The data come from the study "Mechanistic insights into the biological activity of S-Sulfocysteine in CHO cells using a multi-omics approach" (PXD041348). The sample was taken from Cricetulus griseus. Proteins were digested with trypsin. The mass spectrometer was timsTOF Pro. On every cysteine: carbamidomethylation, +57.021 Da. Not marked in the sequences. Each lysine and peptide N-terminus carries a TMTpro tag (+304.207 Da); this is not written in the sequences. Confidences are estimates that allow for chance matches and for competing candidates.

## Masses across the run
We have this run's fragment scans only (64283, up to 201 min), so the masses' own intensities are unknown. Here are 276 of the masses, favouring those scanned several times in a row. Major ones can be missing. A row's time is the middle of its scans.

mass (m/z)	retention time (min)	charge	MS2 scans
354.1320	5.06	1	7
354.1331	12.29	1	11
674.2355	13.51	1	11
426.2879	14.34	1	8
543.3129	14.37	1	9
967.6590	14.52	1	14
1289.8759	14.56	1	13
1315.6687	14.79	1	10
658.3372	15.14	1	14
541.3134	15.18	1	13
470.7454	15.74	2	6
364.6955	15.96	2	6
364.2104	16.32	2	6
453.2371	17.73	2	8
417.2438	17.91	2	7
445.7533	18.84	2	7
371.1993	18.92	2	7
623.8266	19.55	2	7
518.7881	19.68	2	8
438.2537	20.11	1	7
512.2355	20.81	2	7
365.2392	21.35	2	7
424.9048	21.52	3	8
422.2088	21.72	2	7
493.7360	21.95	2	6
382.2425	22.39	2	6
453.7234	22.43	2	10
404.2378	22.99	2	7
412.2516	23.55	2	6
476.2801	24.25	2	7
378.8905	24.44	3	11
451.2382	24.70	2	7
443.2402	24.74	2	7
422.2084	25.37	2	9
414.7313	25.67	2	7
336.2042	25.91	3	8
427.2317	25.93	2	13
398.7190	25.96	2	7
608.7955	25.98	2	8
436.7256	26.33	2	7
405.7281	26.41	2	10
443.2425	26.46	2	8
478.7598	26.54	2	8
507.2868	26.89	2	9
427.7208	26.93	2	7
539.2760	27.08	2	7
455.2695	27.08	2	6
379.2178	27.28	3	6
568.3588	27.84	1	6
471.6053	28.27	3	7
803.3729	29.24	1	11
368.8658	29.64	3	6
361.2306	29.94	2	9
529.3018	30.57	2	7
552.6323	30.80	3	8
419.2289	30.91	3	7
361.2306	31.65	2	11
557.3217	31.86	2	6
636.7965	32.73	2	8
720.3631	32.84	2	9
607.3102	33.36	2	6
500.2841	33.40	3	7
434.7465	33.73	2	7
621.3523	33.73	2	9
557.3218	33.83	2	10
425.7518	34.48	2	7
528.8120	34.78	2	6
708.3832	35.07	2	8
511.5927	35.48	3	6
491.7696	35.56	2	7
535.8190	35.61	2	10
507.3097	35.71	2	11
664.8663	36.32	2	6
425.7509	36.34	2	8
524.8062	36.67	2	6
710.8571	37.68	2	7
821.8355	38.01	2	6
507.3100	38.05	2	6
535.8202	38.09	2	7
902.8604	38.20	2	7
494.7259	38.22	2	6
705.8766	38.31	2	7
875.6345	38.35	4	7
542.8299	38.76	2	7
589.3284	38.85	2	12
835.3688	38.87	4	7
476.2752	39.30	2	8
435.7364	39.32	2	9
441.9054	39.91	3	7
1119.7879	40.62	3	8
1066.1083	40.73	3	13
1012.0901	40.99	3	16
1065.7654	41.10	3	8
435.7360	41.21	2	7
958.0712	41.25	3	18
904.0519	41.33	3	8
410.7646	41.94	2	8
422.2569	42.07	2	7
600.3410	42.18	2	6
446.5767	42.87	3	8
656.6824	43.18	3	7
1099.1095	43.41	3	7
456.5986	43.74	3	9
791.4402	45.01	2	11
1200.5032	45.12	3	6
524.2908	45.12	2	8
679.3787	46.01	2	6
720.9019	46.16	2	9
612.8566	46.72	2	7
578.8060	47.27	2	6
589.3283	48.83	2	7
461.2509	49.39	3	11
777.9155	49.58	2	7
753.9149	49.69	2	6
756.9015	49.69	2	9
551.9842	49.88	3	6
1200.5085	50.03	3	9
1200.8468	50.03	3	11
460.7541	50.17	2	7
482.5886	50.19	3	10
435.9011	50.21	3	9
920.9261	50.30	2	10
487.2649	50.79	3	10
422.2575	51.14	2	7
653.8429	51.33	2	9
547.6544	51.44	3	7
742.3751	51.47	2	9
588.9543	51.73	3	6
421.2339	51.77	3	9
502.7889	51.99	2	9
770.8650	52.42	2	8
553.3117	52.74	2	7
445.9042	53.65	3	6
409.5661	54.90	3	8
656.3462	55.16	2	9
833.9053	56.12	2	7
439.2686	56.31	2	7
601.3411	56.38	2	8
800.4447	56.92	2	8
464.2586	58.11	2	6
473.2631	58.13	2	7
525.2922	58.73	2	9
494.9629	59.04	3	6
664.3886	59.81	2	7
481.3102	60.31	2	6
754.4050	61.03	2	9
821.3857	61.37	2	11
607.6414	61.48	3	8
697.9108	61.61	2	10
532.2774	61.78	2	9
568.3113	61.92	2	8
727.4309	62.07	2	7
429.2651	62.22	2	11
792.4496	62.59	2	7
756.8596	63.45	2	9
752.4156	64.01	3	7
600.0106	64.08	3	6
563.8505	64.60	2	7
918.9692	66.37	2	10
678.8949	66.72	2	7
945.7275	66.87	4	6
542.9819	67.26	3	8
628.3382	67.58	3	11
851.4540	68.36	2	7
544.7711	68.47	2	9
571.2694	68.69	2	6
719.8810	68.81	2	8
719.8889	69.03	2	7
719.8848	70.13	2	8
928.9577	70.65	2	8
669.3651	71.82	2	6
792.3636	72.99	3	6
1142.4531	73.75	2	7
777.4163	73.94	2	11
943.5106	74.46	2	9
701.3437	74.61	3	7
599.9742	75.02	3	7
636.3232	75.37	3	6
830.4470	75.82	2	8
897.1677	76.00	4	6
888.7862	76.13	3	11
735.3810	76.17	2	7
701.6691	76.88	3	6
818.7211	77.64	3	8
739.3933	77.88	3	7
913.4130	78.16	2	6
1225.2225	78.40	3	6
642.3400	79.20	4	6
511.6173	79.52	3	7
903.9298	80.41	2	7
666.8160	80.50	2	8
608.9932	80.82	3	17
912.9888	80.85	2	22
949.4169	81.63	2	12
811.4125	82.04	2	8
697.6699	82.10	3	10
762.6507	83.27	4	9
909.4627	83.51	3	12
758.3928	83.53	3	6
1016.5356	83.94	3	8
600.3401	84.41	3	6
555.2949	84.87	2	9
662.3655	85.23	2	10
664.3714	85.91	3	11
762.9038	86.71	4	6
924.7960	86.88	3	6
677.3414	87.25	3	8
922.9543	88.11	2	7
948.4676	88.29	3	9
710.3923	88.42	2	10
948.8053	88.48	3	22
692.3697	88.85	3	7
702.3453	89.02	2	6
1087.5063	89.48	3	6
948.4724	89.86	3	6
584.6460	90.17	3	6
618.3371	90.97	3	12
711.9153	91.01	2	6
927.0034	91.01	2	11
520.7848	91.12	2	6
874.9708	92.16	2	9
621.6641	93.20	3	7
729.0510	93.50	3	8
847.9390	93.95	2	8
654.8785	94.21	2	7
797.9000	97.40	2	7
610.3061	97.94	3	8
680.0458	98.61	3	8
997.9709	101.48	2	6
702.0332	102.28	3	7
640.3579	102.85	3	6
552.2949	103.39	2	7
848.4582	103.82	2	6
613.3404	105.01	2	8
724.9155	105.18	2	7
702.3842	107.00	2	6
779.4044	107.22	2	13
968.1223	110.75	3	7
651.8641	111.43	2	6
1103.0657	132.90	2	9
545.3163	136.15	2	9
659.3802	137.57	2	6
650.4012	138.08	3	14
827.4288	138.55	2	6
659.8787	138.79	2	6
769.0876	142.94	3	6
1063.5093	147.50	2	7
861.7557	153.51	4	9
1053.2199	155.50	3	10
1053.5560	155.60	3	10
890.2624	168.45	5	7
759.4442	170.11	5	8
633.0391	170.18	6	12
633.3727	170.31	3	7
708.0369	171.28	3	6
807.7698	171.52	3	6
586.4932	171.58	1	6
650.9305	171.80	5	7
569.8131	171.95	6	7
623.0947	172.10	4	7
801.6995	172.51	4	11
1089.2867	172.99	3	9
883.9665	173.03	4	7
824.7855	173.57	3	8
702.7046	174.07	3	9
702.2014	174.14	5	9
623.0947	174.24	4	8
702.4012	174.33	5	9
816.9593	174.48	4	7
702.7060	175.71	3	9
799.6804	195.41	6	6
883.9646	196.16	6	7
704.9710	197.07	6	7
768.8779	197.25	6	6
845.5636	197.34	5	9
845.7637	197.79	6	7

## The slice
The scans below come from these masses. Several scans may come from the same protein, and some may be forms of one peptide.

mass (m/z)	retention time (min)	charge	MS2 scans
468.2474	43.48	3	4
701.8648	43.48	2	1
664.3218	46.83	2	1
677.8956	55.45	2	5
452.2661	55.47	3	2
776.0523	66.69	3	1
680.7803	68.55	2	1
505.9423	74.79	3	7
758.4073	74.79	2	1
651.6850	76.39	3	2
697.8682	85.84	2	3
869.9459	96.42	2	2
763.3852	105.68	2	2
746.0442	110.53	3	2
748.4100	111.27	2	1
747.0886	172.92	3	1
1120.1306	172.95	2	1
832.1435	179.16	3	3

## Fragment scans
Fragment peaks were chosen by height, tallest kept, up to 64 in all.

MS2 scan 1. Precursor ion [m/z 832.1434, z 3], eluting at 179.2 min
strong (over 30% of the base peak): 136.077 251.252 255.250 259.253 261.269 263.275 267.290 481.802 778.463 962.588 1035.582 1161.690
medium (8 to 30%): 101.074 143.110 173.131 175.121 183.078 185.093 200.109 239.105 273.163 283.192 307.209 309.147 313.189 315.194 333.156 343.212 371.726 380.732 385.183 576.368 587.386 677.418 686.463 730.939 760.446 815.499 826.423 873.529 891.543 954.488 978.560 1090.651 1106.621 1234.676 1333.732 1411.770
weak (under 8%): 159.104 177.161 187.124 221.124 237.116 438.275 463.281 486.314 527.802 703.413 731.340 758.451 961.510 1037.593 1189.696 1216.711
Explained peaks: 136.077 = imm. Y, 175.121 = y(1), 313.189 = internal-LAQ, 463.281 = b(2), 576.368 = b(3), 587.386 = y(5), 677.418 = b(4), 686.463 = y(6), 760.446 = b(5)-H2O, 778.463 = b(5), 815.499 = y(7), 873.529 = b(6)-H2O, 891.543 = b(6), 962.588 = b(7), 978.560 = y(8), 1035.582 = y(9), 1090.651 = b(8), 1106.621 = y(10), 1161.690 = b(9), 1234.676 = y(11), 1333.732 = y(12)
Possible peptides:
* TGLTTLAQAVQAGYEVTVLVR: very high

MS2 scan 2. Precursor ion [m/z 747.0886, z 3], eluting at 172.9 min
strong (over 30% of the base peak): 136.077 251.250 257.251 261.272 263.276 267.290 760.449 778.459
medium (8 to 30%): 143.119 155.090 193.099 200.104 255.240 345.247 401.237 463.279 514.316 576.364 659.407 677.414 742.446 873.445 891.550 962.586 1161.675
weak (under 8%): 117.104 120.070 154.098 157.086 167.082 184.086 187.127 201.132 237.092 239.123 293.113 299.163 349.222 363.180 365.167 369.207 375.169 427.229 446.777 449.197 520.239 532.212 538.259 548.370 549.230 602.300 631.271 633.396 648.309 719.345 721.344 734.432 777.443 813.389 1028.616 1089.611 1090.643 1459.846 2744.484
Relative to scan 1, this peptide measures about 255.16 Da lighter. Shared peaks include scan 1's b(2), b(3), b(4), b(5), b(6), b(7), b(8) and b(9).
Explained peaks: 136.077 = imm. Y, 427.229 = internal-QAVQ, 463.279 = b(2), 548.370 = a(3), 576.364 = b(3), 659.407 = b(4)-H2O, 677.414 = b(4), 760.449 = b(5)-H2O, 778.459 = b(5), 891.550 = b(6), 962.586 = b(7), 1090.643 = b(8), 1161.675 = b(9), 1459.846 = b(12)
Possible peptides:
* TGLTTLAQAVQAGYEVTVL: very high

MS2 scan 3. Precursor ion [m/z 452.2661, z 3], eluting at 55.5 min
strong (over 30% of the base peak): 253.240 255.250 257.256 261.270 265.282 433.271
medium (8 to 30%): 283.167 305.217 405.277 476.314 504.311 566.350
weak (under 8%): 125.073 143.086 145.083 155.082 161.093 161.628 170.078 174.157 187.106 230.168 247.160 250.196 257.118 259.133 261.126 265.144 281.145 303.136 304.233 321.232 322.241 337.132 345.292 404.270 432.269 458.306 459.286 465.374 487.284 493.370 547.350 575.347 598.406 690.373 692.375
Explained peaks: 305.217 = intact tag, 405.277 = a(1), 433.271 = b(1), 476.314 = a(2), 487.284 = b(2)-NH3, 504.311 = b(2), 547.350 = a(3), 566.350 = y(2), 575.347 = b(3), 690.373 = b(4)
Possible peptides:
* QAADVDK: very high

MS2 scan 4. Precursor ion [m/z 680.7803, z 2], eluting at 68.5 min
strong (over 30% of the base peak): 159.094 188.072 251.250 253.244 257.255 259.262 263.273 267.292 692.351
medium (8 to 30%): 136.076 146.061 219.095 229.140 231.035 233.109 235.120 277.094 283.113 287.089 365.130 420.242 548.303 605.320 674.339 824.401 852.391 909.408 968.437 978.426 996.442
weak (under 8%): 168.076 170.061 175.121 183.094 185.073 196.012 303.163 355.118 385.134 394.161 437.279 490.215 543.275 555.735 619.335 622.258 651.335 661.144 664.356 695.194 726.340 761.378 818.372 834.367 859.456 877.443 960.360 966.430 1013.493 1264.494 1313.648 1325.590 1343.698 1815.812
Explained peaks: 159.094 = imm. W, 365.130 = y(2), 420.242 = b(1), 548.303 = b(2), 605.320 = b(3), 664.356 = a(4), 674.339 = b(4)-H2O, 692.351 = b(4), 834.367 = b(5)-H2O, 852.391 = b(5), 909.408 = b(6), 978.426 = b(7)-H2O, 996.442 = b(7)
Possible peptides:
* DQGSCGSCW: very high

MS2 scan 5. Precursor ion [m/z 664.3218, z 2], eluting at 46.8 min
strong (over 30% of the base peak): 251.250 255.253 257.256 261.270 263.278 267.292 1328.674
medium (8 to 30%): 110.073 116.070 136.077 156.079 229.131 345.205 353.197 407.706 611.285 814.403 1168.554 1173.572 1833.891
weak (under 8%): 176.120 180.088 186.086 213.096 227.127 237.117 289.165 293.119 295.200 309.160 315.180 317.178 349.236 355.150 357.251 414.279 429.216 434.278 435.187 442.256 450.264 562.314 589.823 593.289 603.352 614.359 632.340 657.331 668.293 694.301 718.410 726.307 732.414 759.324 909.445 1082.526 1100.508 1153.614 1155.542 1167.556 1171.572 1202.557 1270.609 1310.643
Explained peaks: -
Possible peptides: unknown

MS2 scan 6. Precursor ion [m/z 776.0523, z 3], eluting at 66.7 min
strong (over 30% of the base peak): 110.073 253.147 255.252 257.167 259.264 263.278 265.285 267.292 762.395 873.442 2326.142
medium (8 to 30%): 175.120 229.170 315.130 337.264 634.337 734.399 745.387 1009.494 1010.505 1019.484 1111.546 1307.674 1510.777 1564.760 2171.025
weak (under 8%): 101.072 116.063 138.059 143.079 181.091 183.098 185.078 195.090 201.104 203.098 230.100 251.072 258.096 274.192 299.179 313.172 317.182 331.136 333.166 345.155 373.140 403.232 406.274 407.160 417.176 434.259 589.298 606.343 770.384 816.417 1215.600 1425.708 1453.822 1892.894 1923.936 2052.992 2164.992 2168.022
Explained peaks: 101.072 = imm. Q, 110.073 = imm. H, 175.120 = y(1), 274.192 = y(2), 403.232 = y(3), 434.259 = b(1), 589.298 = y(5), 606.343 = a(3), 634.337 = b(3), 734.399 = a(4), 745.387 = y(7), 762.395 = b(4), 770.384 = prec-NH3+++, 816.417 = y(8), 873.442 = y(9), 1010.505 = y(10), 1019.484 = b(6), 1111.546 = y(11), 1215.600 = b(8), 1307.674 = y(13), 1564.760 = y(15), 1892.894 = y(18), 1923.936 = b(16), 2052.992 = b(17), 2326.142 = prec
Possible peptides:
* EAEQPCPVTHGAGVADEVR: very high

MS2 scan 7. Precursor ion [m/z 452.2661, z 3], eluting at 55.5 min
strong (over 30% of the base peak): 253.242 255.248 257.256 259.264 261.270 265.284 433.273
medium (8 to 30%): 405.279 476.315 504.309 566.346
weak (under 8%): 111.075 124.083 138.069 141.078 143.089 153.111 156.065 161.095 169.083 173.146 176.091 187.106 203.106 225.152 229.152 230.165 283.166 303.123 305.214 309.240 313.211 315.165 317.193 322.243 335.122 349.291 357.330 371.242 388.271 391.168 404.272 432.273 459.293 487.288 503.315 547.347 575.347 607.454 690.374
Same precursor as scan 3 and at about the same time. The peaks in common include that scan's b(1), b(2), b(3), b(4) and y(2).
Explained peaks: 305.214 = intact tag, 405.279 = a(1), 433.273 = b(1), 476.315 = a(2), 487.288 = b(2)-NH3, 504.309 = b(2), 547.347 = a(3), 566.346 = y(2), 575.347 = b(3), 690.374 = b(4)
Possible peptides:
* QAADVDK: high

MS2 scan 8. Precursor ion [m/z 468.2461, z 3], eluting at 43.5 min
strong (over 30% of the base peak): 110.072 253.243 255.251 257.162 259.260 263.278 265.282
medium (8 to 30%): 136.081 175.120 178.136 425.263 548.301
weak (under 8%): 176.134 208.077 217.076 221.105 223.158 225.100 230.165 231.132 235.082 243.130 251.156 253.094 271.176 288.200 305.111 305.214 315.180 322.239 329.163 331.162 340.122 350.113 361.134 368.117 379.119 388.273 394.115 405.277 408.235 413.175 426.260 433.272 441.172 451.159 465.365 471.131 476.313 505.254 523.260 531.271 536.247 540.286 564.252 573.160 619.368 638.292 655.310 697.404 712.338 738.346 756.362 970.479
Explained peaks: 110.072 = imm. H, 175.120 = y(1), 271.176 = y(2)-NH3, 288.200 = y(2), 305.214 = intact tag, 368.117 = internal-DDH, 405.277 = a(1), 408.235 = y(3)-NH3, 425.263 = y(3), 433.272 = b(1), 523.260 = y(4)-NH3, 531.271 = b(2)-NH3, 540.286 = y(4), 548.301 = b(2), 619.368 = a(3), 638.292 = y(5)-NH3, 655.310 = y(5), 738.346 = y(6)-H2O, 756.362 = y(6)
Possible peptides:
* QDVTDDHIR: very high

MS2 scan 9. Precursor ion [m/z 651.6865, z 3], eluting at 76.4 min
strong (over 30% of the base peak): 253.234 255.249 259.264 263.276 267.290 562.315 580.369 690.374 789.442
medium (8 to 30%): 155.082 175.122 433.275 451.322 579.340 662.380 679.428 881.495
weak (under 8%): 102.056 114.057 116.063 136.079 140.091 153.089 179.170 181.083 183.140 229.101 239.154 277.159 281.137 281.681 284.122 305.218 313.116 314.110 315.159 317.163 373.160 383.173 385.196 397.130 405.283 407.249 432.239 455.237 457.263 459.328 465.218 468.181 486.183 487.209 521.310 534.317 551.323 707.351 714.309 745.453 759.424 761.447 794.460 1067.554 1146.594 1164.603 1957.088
Explained peaks: 102.056 = imm. E, 281.681 = y(2)-H2O++, 284.122 = internal-PGE, 405.283 = a(1), 432.239 = y(5)-H2O++, 433.275 = b(1), 451.322 = y(1), 486.183 = internal-PGESD, 534.317 = a(2), 562.315 = b(2), 580.369 = y(2), 662.380 = a(3), 679.428 = y(3), 690.374 = b(3), 761.447 = a(4), 789.442 = b(4), 794.460 = y(4), 881.495 = y(5), 1067.554 = y(7), 1146.594 = y(8)-H2O, 1164.603 = y(8)
Possible peptides:
* QEQVPGESDVEK: very high

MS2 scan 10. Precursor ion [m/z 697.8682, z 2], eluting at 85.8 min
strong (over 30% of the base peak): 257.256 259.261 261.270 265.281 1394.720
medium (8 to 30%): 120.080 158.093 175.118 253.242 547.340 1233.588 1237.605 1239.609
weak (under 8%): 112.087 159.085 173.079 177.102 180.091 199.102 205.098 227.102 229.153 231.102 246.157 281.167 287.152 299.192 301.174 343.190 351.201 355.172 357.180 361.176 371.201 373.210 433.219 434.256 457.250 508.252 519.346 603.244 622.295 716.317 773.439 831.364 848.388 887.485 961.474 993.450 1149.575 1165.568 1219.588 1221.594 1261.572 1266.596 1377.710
Explained peaks: 112.087 = imm. R-NH3, 120.080 = imm. F, 158.093 = y(1)-NH3, 175.118 = y(1), 246.157 = y(2), 434.256 = b(1), 508.252 = y(4), 519.346 = a(2), 547.340 = b(2), 603.244 = internal-PENFD, 622.295 = y(5), 773.439 = b(4), 831.364 = y(7)-NH3, 848.388 = y(7), 887.485 = b(5), 961.474 = y(8), 1149.575 = b(7), 1394.720 = prec
Possible peptides:
* ELPENFDAR: very high

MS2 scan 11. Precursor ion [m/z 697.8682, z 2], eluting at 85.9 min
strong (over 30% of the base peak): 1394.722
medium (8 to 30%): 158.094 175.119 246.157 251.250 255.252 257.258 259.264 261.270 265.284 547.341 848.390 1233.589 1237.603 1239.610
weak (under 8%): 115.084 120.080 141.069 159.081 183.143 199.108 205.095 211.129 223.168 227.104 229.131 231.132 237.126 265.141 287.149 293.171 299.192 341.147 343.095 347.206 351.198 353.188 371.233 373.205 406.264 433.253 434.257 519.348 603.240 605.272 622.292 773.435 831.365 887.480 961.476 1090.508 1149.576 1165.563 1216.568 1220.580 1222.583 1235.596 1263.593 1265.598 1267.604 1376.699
The same precursor as scan 10 and at about the same time. Shared peaks include scan 10's b(4), b(5), b(7), y(1), y(2), y(5), y(7) and y(8).
Explained peaks: 120.080 = imm. F, 158.094 = y(1)-NH3, 175.119 = y(1), 229.131 = y(2)-NH3, 246.157 = y(2), 341.147 = internal-PEN, 406.264 = a(1), 434.257 = b(1), 519.348 = a(2), 547.341 = b(2), 603.240 = internal-PENFD, 605.272 = y(5)-NH3, 622.292 = y(5), 773.435 = b(4), 831.365 = y(7)-NH3, 848.390 = y(7), 887.480 = b(5), 961.476 = y(8), 1149.576 = b(7), 1394.722 = prec
Possible peptides:
* ELPENFDAR: very high

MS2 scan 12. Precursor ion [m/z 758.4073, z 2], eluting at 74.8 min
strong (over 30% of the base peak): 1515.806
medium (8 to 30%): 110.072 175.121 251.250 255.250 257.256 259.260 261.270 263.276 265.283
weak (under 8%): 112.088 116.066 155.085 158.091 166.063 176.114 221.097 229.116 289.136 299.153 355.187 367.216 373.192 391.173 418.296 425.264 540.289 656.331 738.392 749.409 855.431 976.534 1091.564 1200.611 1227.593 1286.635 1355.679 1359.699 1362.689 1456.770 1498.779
Compared with scan 8, the neutral mass is about 113.08 Da heavier. Shared peaks include scan 8's y(1), y(3) and y(4).
Explained peaks: 110.072 = imm. H, 112.088 = imm. R-NH3, 158.091 = y(1)-NH3, 175.121 = y(1), 418.296 = b(1), 425.264 = y(3), 540.289 = y(4), 749.409 = prec-H2O++, 855.431 = y(7), 976.534 = b(6), 1091.564 = b(7), 1515.806 = prec
Possible peptides:
* LQDVTDDHIR: high

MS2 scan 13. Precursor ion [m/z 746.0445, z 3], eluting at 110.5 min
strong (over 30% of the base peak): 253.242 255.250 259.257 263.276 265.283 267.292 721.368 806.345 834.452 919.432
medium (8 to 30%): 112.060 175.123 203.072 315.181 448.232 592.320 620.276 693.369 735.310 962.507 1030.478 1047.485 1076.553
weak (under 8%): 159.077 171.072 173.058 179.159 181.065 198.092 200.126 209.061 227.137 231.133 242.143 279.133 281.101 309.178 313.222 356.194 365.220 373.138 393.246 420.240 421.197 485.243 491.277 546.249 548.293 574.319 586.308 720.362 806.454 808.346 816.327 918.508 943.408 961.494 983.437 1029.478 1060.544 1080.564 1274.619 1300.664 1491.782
Explained peaks: 356.194 = internal-IQN, 420.240 = b(1), 448.232 = y(3), 491.277 = b(2), 574.319 = b(3)-H2O, 592.320 = b(3), 620.276 = y(5), 693.369 = a(4), 721.368 = b(4), 735.310 = y(6), 806.345 = y(7), 806.454 = a(5), 834.452 = b(5), 919.432 = y(8), 962.507 = b(6), 1029.478 = y(9)-H2O, 1047.485 = y(9), 1076.553 = b(7), 1274.619 = y(11), 1300.664 = b(9)-NH3
Possible peptides:
* DATEIQNIQIADGDICR: very high

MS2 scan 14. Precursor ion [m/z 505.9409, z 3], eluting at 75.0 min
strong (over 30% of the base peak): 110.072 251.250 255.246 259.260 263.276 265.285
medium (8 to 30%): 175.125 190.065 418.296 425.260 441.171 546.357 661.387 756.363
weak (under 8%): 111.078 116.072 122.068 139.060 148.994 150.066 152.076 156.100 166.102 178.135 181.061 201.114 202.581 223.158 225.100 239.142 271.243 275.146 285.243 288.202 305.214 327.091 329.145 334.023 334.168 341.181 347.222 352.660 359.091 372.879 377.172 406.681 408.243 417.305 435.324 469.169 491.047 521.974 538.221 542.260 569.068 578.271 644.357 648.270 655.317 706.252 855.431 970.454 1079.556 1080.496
Same neutral mass as scan 12, at another charge and at about the same time. Recurring here: scan 12's b(1), y(3) and y(7).
Explained peaks: 110.072 = imm. H, 288.202 = y(2), 305.214 = intact tag, 408.243 = y(3)-NH3, 418.296 = b(1), 425.260 = y(3), 469.169 = internal-TDDH, 546.357 = b(2), 644.357 = b(3)-NH3, 655.317 = y(5), 661.387 = b(3), 756.363 = y(6), 855.431 = y(7), 970.454 = y(8), 1080.496 = y(9)-H2O
Possible peptides:
* LQDVTDDHIR: very high

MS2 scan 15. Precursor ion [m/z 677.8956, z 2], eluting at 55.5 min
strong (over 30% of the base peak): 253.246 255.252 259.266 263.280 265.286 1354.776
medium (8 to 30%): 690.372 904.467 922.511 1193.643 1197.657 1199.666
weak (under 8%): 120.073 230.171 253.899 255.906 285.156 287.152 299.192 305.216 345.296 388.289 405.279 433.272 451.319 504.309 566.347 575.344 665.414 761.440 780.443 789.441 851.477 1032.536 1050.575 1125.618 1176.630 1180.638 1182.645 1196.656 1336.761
The same neutral mass as scan 3, at another charge and at about the same time. The peaks in common include scan 3's b(1), b(2), b(3), b(4) and y(2).
Explained peaks: 305.216 = intact tag, 405.279 = a(1), 433.272 = b(1), 451.319 = y(1), 504.309 = b(2), 566.347 = y(2), 575.344 = b(3), 665.414 = y(3), 690.372 = b(4), 780.443 = y(4), 789.441 = b(5), 851.477 = y(5), 904.467 = b(6), 922.511 = y(6), 1354.776 = prec
Possible peptides:
* QAADVDK: high

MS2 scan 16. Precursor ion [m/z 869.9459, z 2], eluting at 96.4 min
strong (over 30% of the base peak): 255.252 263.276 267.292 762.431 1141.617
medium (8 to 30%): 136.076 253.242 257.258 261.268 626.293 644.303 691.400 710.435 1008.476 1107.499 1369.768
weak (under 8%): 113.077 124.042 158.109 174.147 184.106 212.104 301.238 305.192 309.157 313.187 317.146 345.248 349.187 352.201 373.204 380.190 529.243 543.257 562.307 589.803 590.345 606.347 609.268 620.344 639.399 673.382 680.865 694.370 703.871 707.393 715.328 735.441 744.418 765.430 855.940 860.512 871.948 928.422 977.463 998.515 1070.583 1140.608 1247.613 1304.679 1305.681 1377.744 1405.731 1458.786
Explained peaks: 136.076 = imm. Y, 309.157 = internal-PPN, 380.190 = internal-APPN, 543.257 = internal-PPNAY, 590.345 = b(3), 644.303 = internal-PPNAYT, 673.382 = b(4)-H2O, 691.400 = b(4), 744.418 = b(5)-H2O, 762.431 = b(5), 977.463 = y(9), 1070.583 = b(8), 1141.617 = b(9), 1304.679 = b(10), 1305.681 = b(10) isotope, 1405.731 = b(11)
Possible peptides:
* VGETAPPNAYTVTD: very high

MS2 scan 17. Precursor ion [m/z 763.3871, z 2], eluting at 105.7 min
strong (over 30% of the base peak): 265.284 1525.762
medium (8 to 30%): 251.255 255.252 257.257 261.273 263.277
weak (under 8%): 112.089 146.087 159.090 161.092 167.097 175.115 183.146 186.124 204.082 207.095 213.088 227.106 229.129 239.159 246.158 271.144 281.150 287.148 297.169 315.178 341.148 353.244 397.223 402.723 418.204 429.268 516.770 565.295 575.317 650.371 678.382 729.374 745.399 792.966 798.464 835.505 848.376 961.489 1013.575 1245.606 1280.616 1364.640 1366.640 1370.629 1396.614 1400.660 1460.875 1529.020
Explained peaks: 229.129 = y(2)-NH3, 246.158 = y(2), 565.295 = b(2), 678.382 = b(3), 848.376 = y(7), 961.489 = y(8), 1280.616 = b(8), 1525.762 = prec
Possible peptides:
* MELPENFDAR: low

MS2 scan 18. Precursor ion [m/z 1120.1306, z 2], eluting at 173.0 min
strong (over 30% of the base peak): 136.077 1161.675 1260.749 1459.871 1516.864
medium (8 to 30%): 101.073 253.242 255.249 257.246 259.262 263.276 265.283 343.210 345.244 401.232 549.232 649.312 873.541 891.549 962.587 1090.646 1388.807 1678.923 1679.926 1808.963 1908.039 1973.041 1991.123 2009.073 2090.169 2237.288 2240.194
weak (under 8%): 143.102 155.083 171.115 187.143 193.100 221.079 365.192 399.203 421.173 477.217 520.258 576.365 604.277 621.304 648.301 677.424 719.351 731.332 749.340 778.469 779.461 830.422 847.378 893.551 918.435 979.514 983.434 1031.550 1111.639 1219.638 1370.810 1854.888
Same neutral mass as scan 2, at another charge and at about the same time. Shared peaks include scan 2's b(3), b(4), b(5), b(6), b(7), b(8), b(9) and b(12).
Explained peaks: 136.077 = imm. Y, 421.173 = internal-AGYE, 576.365 = b(3), 677.424 = b(4), 778.469 = b(5), 873.541 = b(6)-H2O, 891.549 = b(6), 962.587 = b(7), 979.514 = y(9), 1090.646 = b(8), 1161.675 = b(9), 1260.749 = b(10), 1370.810 = b(11)-H2O, 1388.807 = b(11), 1459.871 = b(12), 1516.864 = b(13), 1679.926 = b(14), 1808.963 = b(15), 1908.039 = b(16), 2009.073 = b(17), 2090.169 = b(18)-H2O
Possible peptides:
* TGLTTLAQAVQAGYEVTVL: very high

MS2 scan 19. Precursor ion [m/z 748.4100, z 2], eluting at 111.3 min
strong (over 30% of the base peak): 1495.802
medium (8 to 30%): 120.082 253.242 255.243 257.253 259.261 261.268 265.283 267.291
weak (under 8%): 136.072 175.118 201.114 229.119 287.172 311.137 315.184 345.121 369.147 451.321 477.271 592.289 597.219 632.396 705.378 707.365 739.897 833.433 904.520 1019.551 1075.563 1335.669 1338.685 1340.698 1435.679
Explained peaks: 120.082 = imm. F, 175.118 = y(1), 477.271 = b(2), 592.289 = b(3), 705.378 = b(4), 739.897 = prec-NH3++, 833.433 = b(5), 904.520 = y(7), 1019.551 = y(8), 1075.563 = b(7), 1495.802 = prec
Possible peptides:
* GDDIQLEFVR: high

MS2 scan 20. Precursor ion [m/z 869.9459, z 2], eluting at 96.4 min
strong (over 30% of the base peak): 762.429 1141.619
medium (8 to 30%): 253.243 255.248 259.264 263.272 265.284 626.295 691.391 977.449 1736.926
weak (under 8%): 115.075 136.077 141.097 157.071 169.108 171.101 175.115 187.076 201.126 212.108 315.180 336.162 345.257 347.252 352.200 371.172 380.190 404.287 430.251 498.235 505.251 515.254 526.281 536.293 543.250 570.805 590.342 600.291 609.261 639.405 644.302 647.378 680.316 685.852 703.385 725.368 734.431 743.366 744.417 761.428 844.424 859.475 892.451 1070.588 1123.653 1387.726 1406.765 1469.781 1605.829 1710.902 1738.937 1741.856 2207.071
Same precursor as scan 16 and at about the same time. Shared peaks include scan 16's b(3), b(4), b(5), b(8), b(9) and y(9).
Explained peaks: 136.077 = imm. Y, 380.190 = internal-APPN, 404.287 = b(1), 543.250 = internal-PPNAY, 590.342 = b(3), 644.302 = internal-PPNAYT, 691.391 = b(4), 734.431 = a(5), 744.417 = b(5)-H2O, 762.429 = b(5), 859.475 = b(6), 977.449 = y(9), 1070.588 = b(8), 1141.619 = b(9), 1387.726 = b(11)-H2O, 1605.829 = b(13)
Possible peptides:
* VGETAPPNAYTVTD: very high

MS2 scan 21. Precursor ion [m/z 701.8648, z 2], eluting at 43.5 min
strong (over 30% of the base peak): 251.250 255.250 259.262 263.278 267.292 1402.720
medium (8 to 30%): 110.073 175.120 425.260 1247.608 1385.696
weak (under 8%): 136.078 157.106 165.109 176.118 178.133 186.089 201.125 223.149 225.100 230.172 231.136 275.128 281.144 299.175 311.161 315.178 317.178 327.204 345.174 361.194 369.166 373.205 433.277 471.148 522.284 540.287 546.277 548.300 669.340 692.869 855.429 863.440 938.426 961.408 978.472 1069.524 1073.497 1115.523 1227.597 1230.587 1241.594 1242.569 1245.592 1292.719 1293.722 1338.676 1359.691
Same neutral mass as scan 8, at another charge and at about the same time. Recurring here: scan 8's b(1), b(2), y(1), y(3) and y(4).
Explained peaks: 110.073 = imm. H, 157.106 = y(1)-H2O, 175.120 = y(1), 425.260 = y(3), 433.277 = b(1), 540.287 = y(4), 548.300 = b(2), 855.429 = y(7), 863.440 = b(5), 978.472 = b(6), 1115.523 = b(7), 1402.720 = prec
Possible peptides:
* QDVTDDHIR: moderate

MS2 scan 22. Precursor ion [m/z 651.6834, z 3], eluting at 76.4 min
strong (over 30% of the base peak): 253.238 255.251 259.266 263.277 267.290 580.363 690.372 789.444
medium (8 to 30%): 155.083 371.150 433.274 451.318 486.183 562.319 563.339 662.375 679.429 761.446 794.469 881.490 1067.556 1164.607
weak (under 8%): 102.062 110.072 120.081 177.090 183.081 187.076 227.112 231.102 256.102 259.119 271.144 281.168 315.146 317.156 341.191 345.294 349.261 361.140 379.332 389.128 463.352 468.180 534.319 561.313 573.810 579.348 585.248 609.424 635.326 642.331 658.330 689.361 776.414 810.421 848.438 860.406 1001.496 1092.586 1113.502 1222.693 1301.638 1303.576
Same precursor as scan 9 and at about the same time. Shared peaks include scan 9's b(3), b(4), y(1), y(2), y(3), y(5), y(7) and y(8).
Explained peaks: 389.128 = internal-GESD, 433.274 = b(1), 451.318 = y(1), 486.183 = internal-PGESD, 534.319 = a(2), 562.319 = b(2), 563.339 = y(2)-NH3, 580.363 = y(2), 585.248 = internal-PGESDV, 662.375 = a(3), 679.429 = y(3), 690.372 = b(3), 761.446 = a(4), 789.444 = b(4), 881.490 = y(5), 1067.556 = y(7), 1164.607 = y(8)
Possible peptides:
* QEQVPGESDVEK: very high

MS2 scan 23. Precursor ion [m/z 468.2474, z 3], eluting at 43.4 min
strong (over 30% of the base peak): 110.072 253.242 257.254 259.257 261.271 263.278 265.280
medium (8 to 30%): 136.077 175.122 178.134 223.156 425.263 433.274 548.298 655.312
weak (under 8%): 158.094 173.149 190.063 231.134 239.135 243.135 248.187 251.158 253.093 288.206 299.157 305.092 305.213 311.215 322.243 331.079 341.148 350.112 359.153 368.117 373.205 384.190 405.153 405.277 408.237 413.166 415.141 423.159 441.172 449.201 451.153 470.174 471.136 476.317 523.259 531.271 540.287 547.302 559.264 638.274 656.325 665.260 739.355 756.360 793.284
Same precursor as scan 8 and at about the same time. The peaks in common include that scan's b(1), b(2), y(1), y(2), y(3), y(4), y(5) and y(6).
Explained peaks: 110.072 = imm. H, 158.094 = y(1)-NH3, 175.122 = y(1), 288.206 = y(2), 305.213 = intact tag, 368.117 = internal-DDH, 405.277 = a(1), 408.237 = y(3)-NH3, 425.263 = y(3), 433.274 = b(1), 523.259 = y(4)-NH3, 531.271 = b(2)-NH3, 540.287 = y(4), 548.298 = b(2), 655.312 = y(5), 756.360 = y(6)
Possible peptides:
* QDVTDDHIR: very high

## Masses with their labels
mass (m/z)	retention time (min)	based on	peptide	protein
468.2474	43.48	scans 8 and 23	QDVTDDHIR	Blvrb
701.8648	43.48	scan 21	QDVTDDHIR (uncertain)	Blvrb, if the peptide is right
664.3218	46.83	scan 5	not assigned	-
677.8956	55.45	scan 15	QAADVDK	Blvrb
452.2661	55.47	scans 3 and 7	QAADVDK	Blvrb
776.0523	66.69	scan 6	EAEQPCPVTHGAGVADEVR	Ogfr
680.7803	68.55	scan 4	DQGSCGSCW	Ctsb
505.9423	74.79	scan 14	LQDVTDDHIR	Blvrb
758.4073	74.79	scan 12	LQDVTDDHIR	Blvrb
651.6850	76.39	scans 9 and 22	QEQVPGESDVEK	Ogfr
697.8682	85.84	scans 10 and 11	ELPENFDAR	Ctsb
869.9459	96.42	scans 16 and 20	VGETAPPNAYTVTD	Ddost
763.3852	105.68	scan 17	MELPENFDAR (only a guess)	Ctsb, if the peptide is right
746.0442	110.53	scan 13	DATEIQNIQIADGDICR	Vps26c
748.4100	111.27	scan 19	GDDIQLEFVR	Ddost
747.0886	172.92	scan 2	TGLTTLAQAVQAGYEVTVL	Blvrb
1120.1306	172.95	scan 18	TGLTTLAQAVQAGYEVTVL	Blvrb
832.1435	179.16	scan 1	TGLTTLAQAVQAGYEVTVLVR	Blvrb

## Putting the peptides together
- Scans 1, 2, 3, 7, 8, 12, 14, 15, 18 and 23: 5 peptides of Flavin reductase (NADPH) (Blvrb, A0A9J7JXS9). These scans cover residues 15-35, 57-63 and 125-134 of its 206 residues. Scan 21 may belong here too.
- Scans 4, 10 and 11: 2 peptides of Cathepsin B (Ctsb, G3H0L9). These scans cover residues 79-87 and 101-109 of its 339 residues. Scan 17 may belong here too.
- Scans 6, 9 and 22: 2 peptides of Opioid growth factor receptor (Ogfr, A0A8C2MI17). These scans cover residues 375-386 and 405-423 of its 515 residues.
- Scans 16, 19 and 20: 2 peptides of Dolichyl-diphosphooligosaccharide--protein glycosyltransferase 48 kDa subunit (Ddost, G3H9T1). These scans cover residues 301-314 and 335-344 of its 441 residues.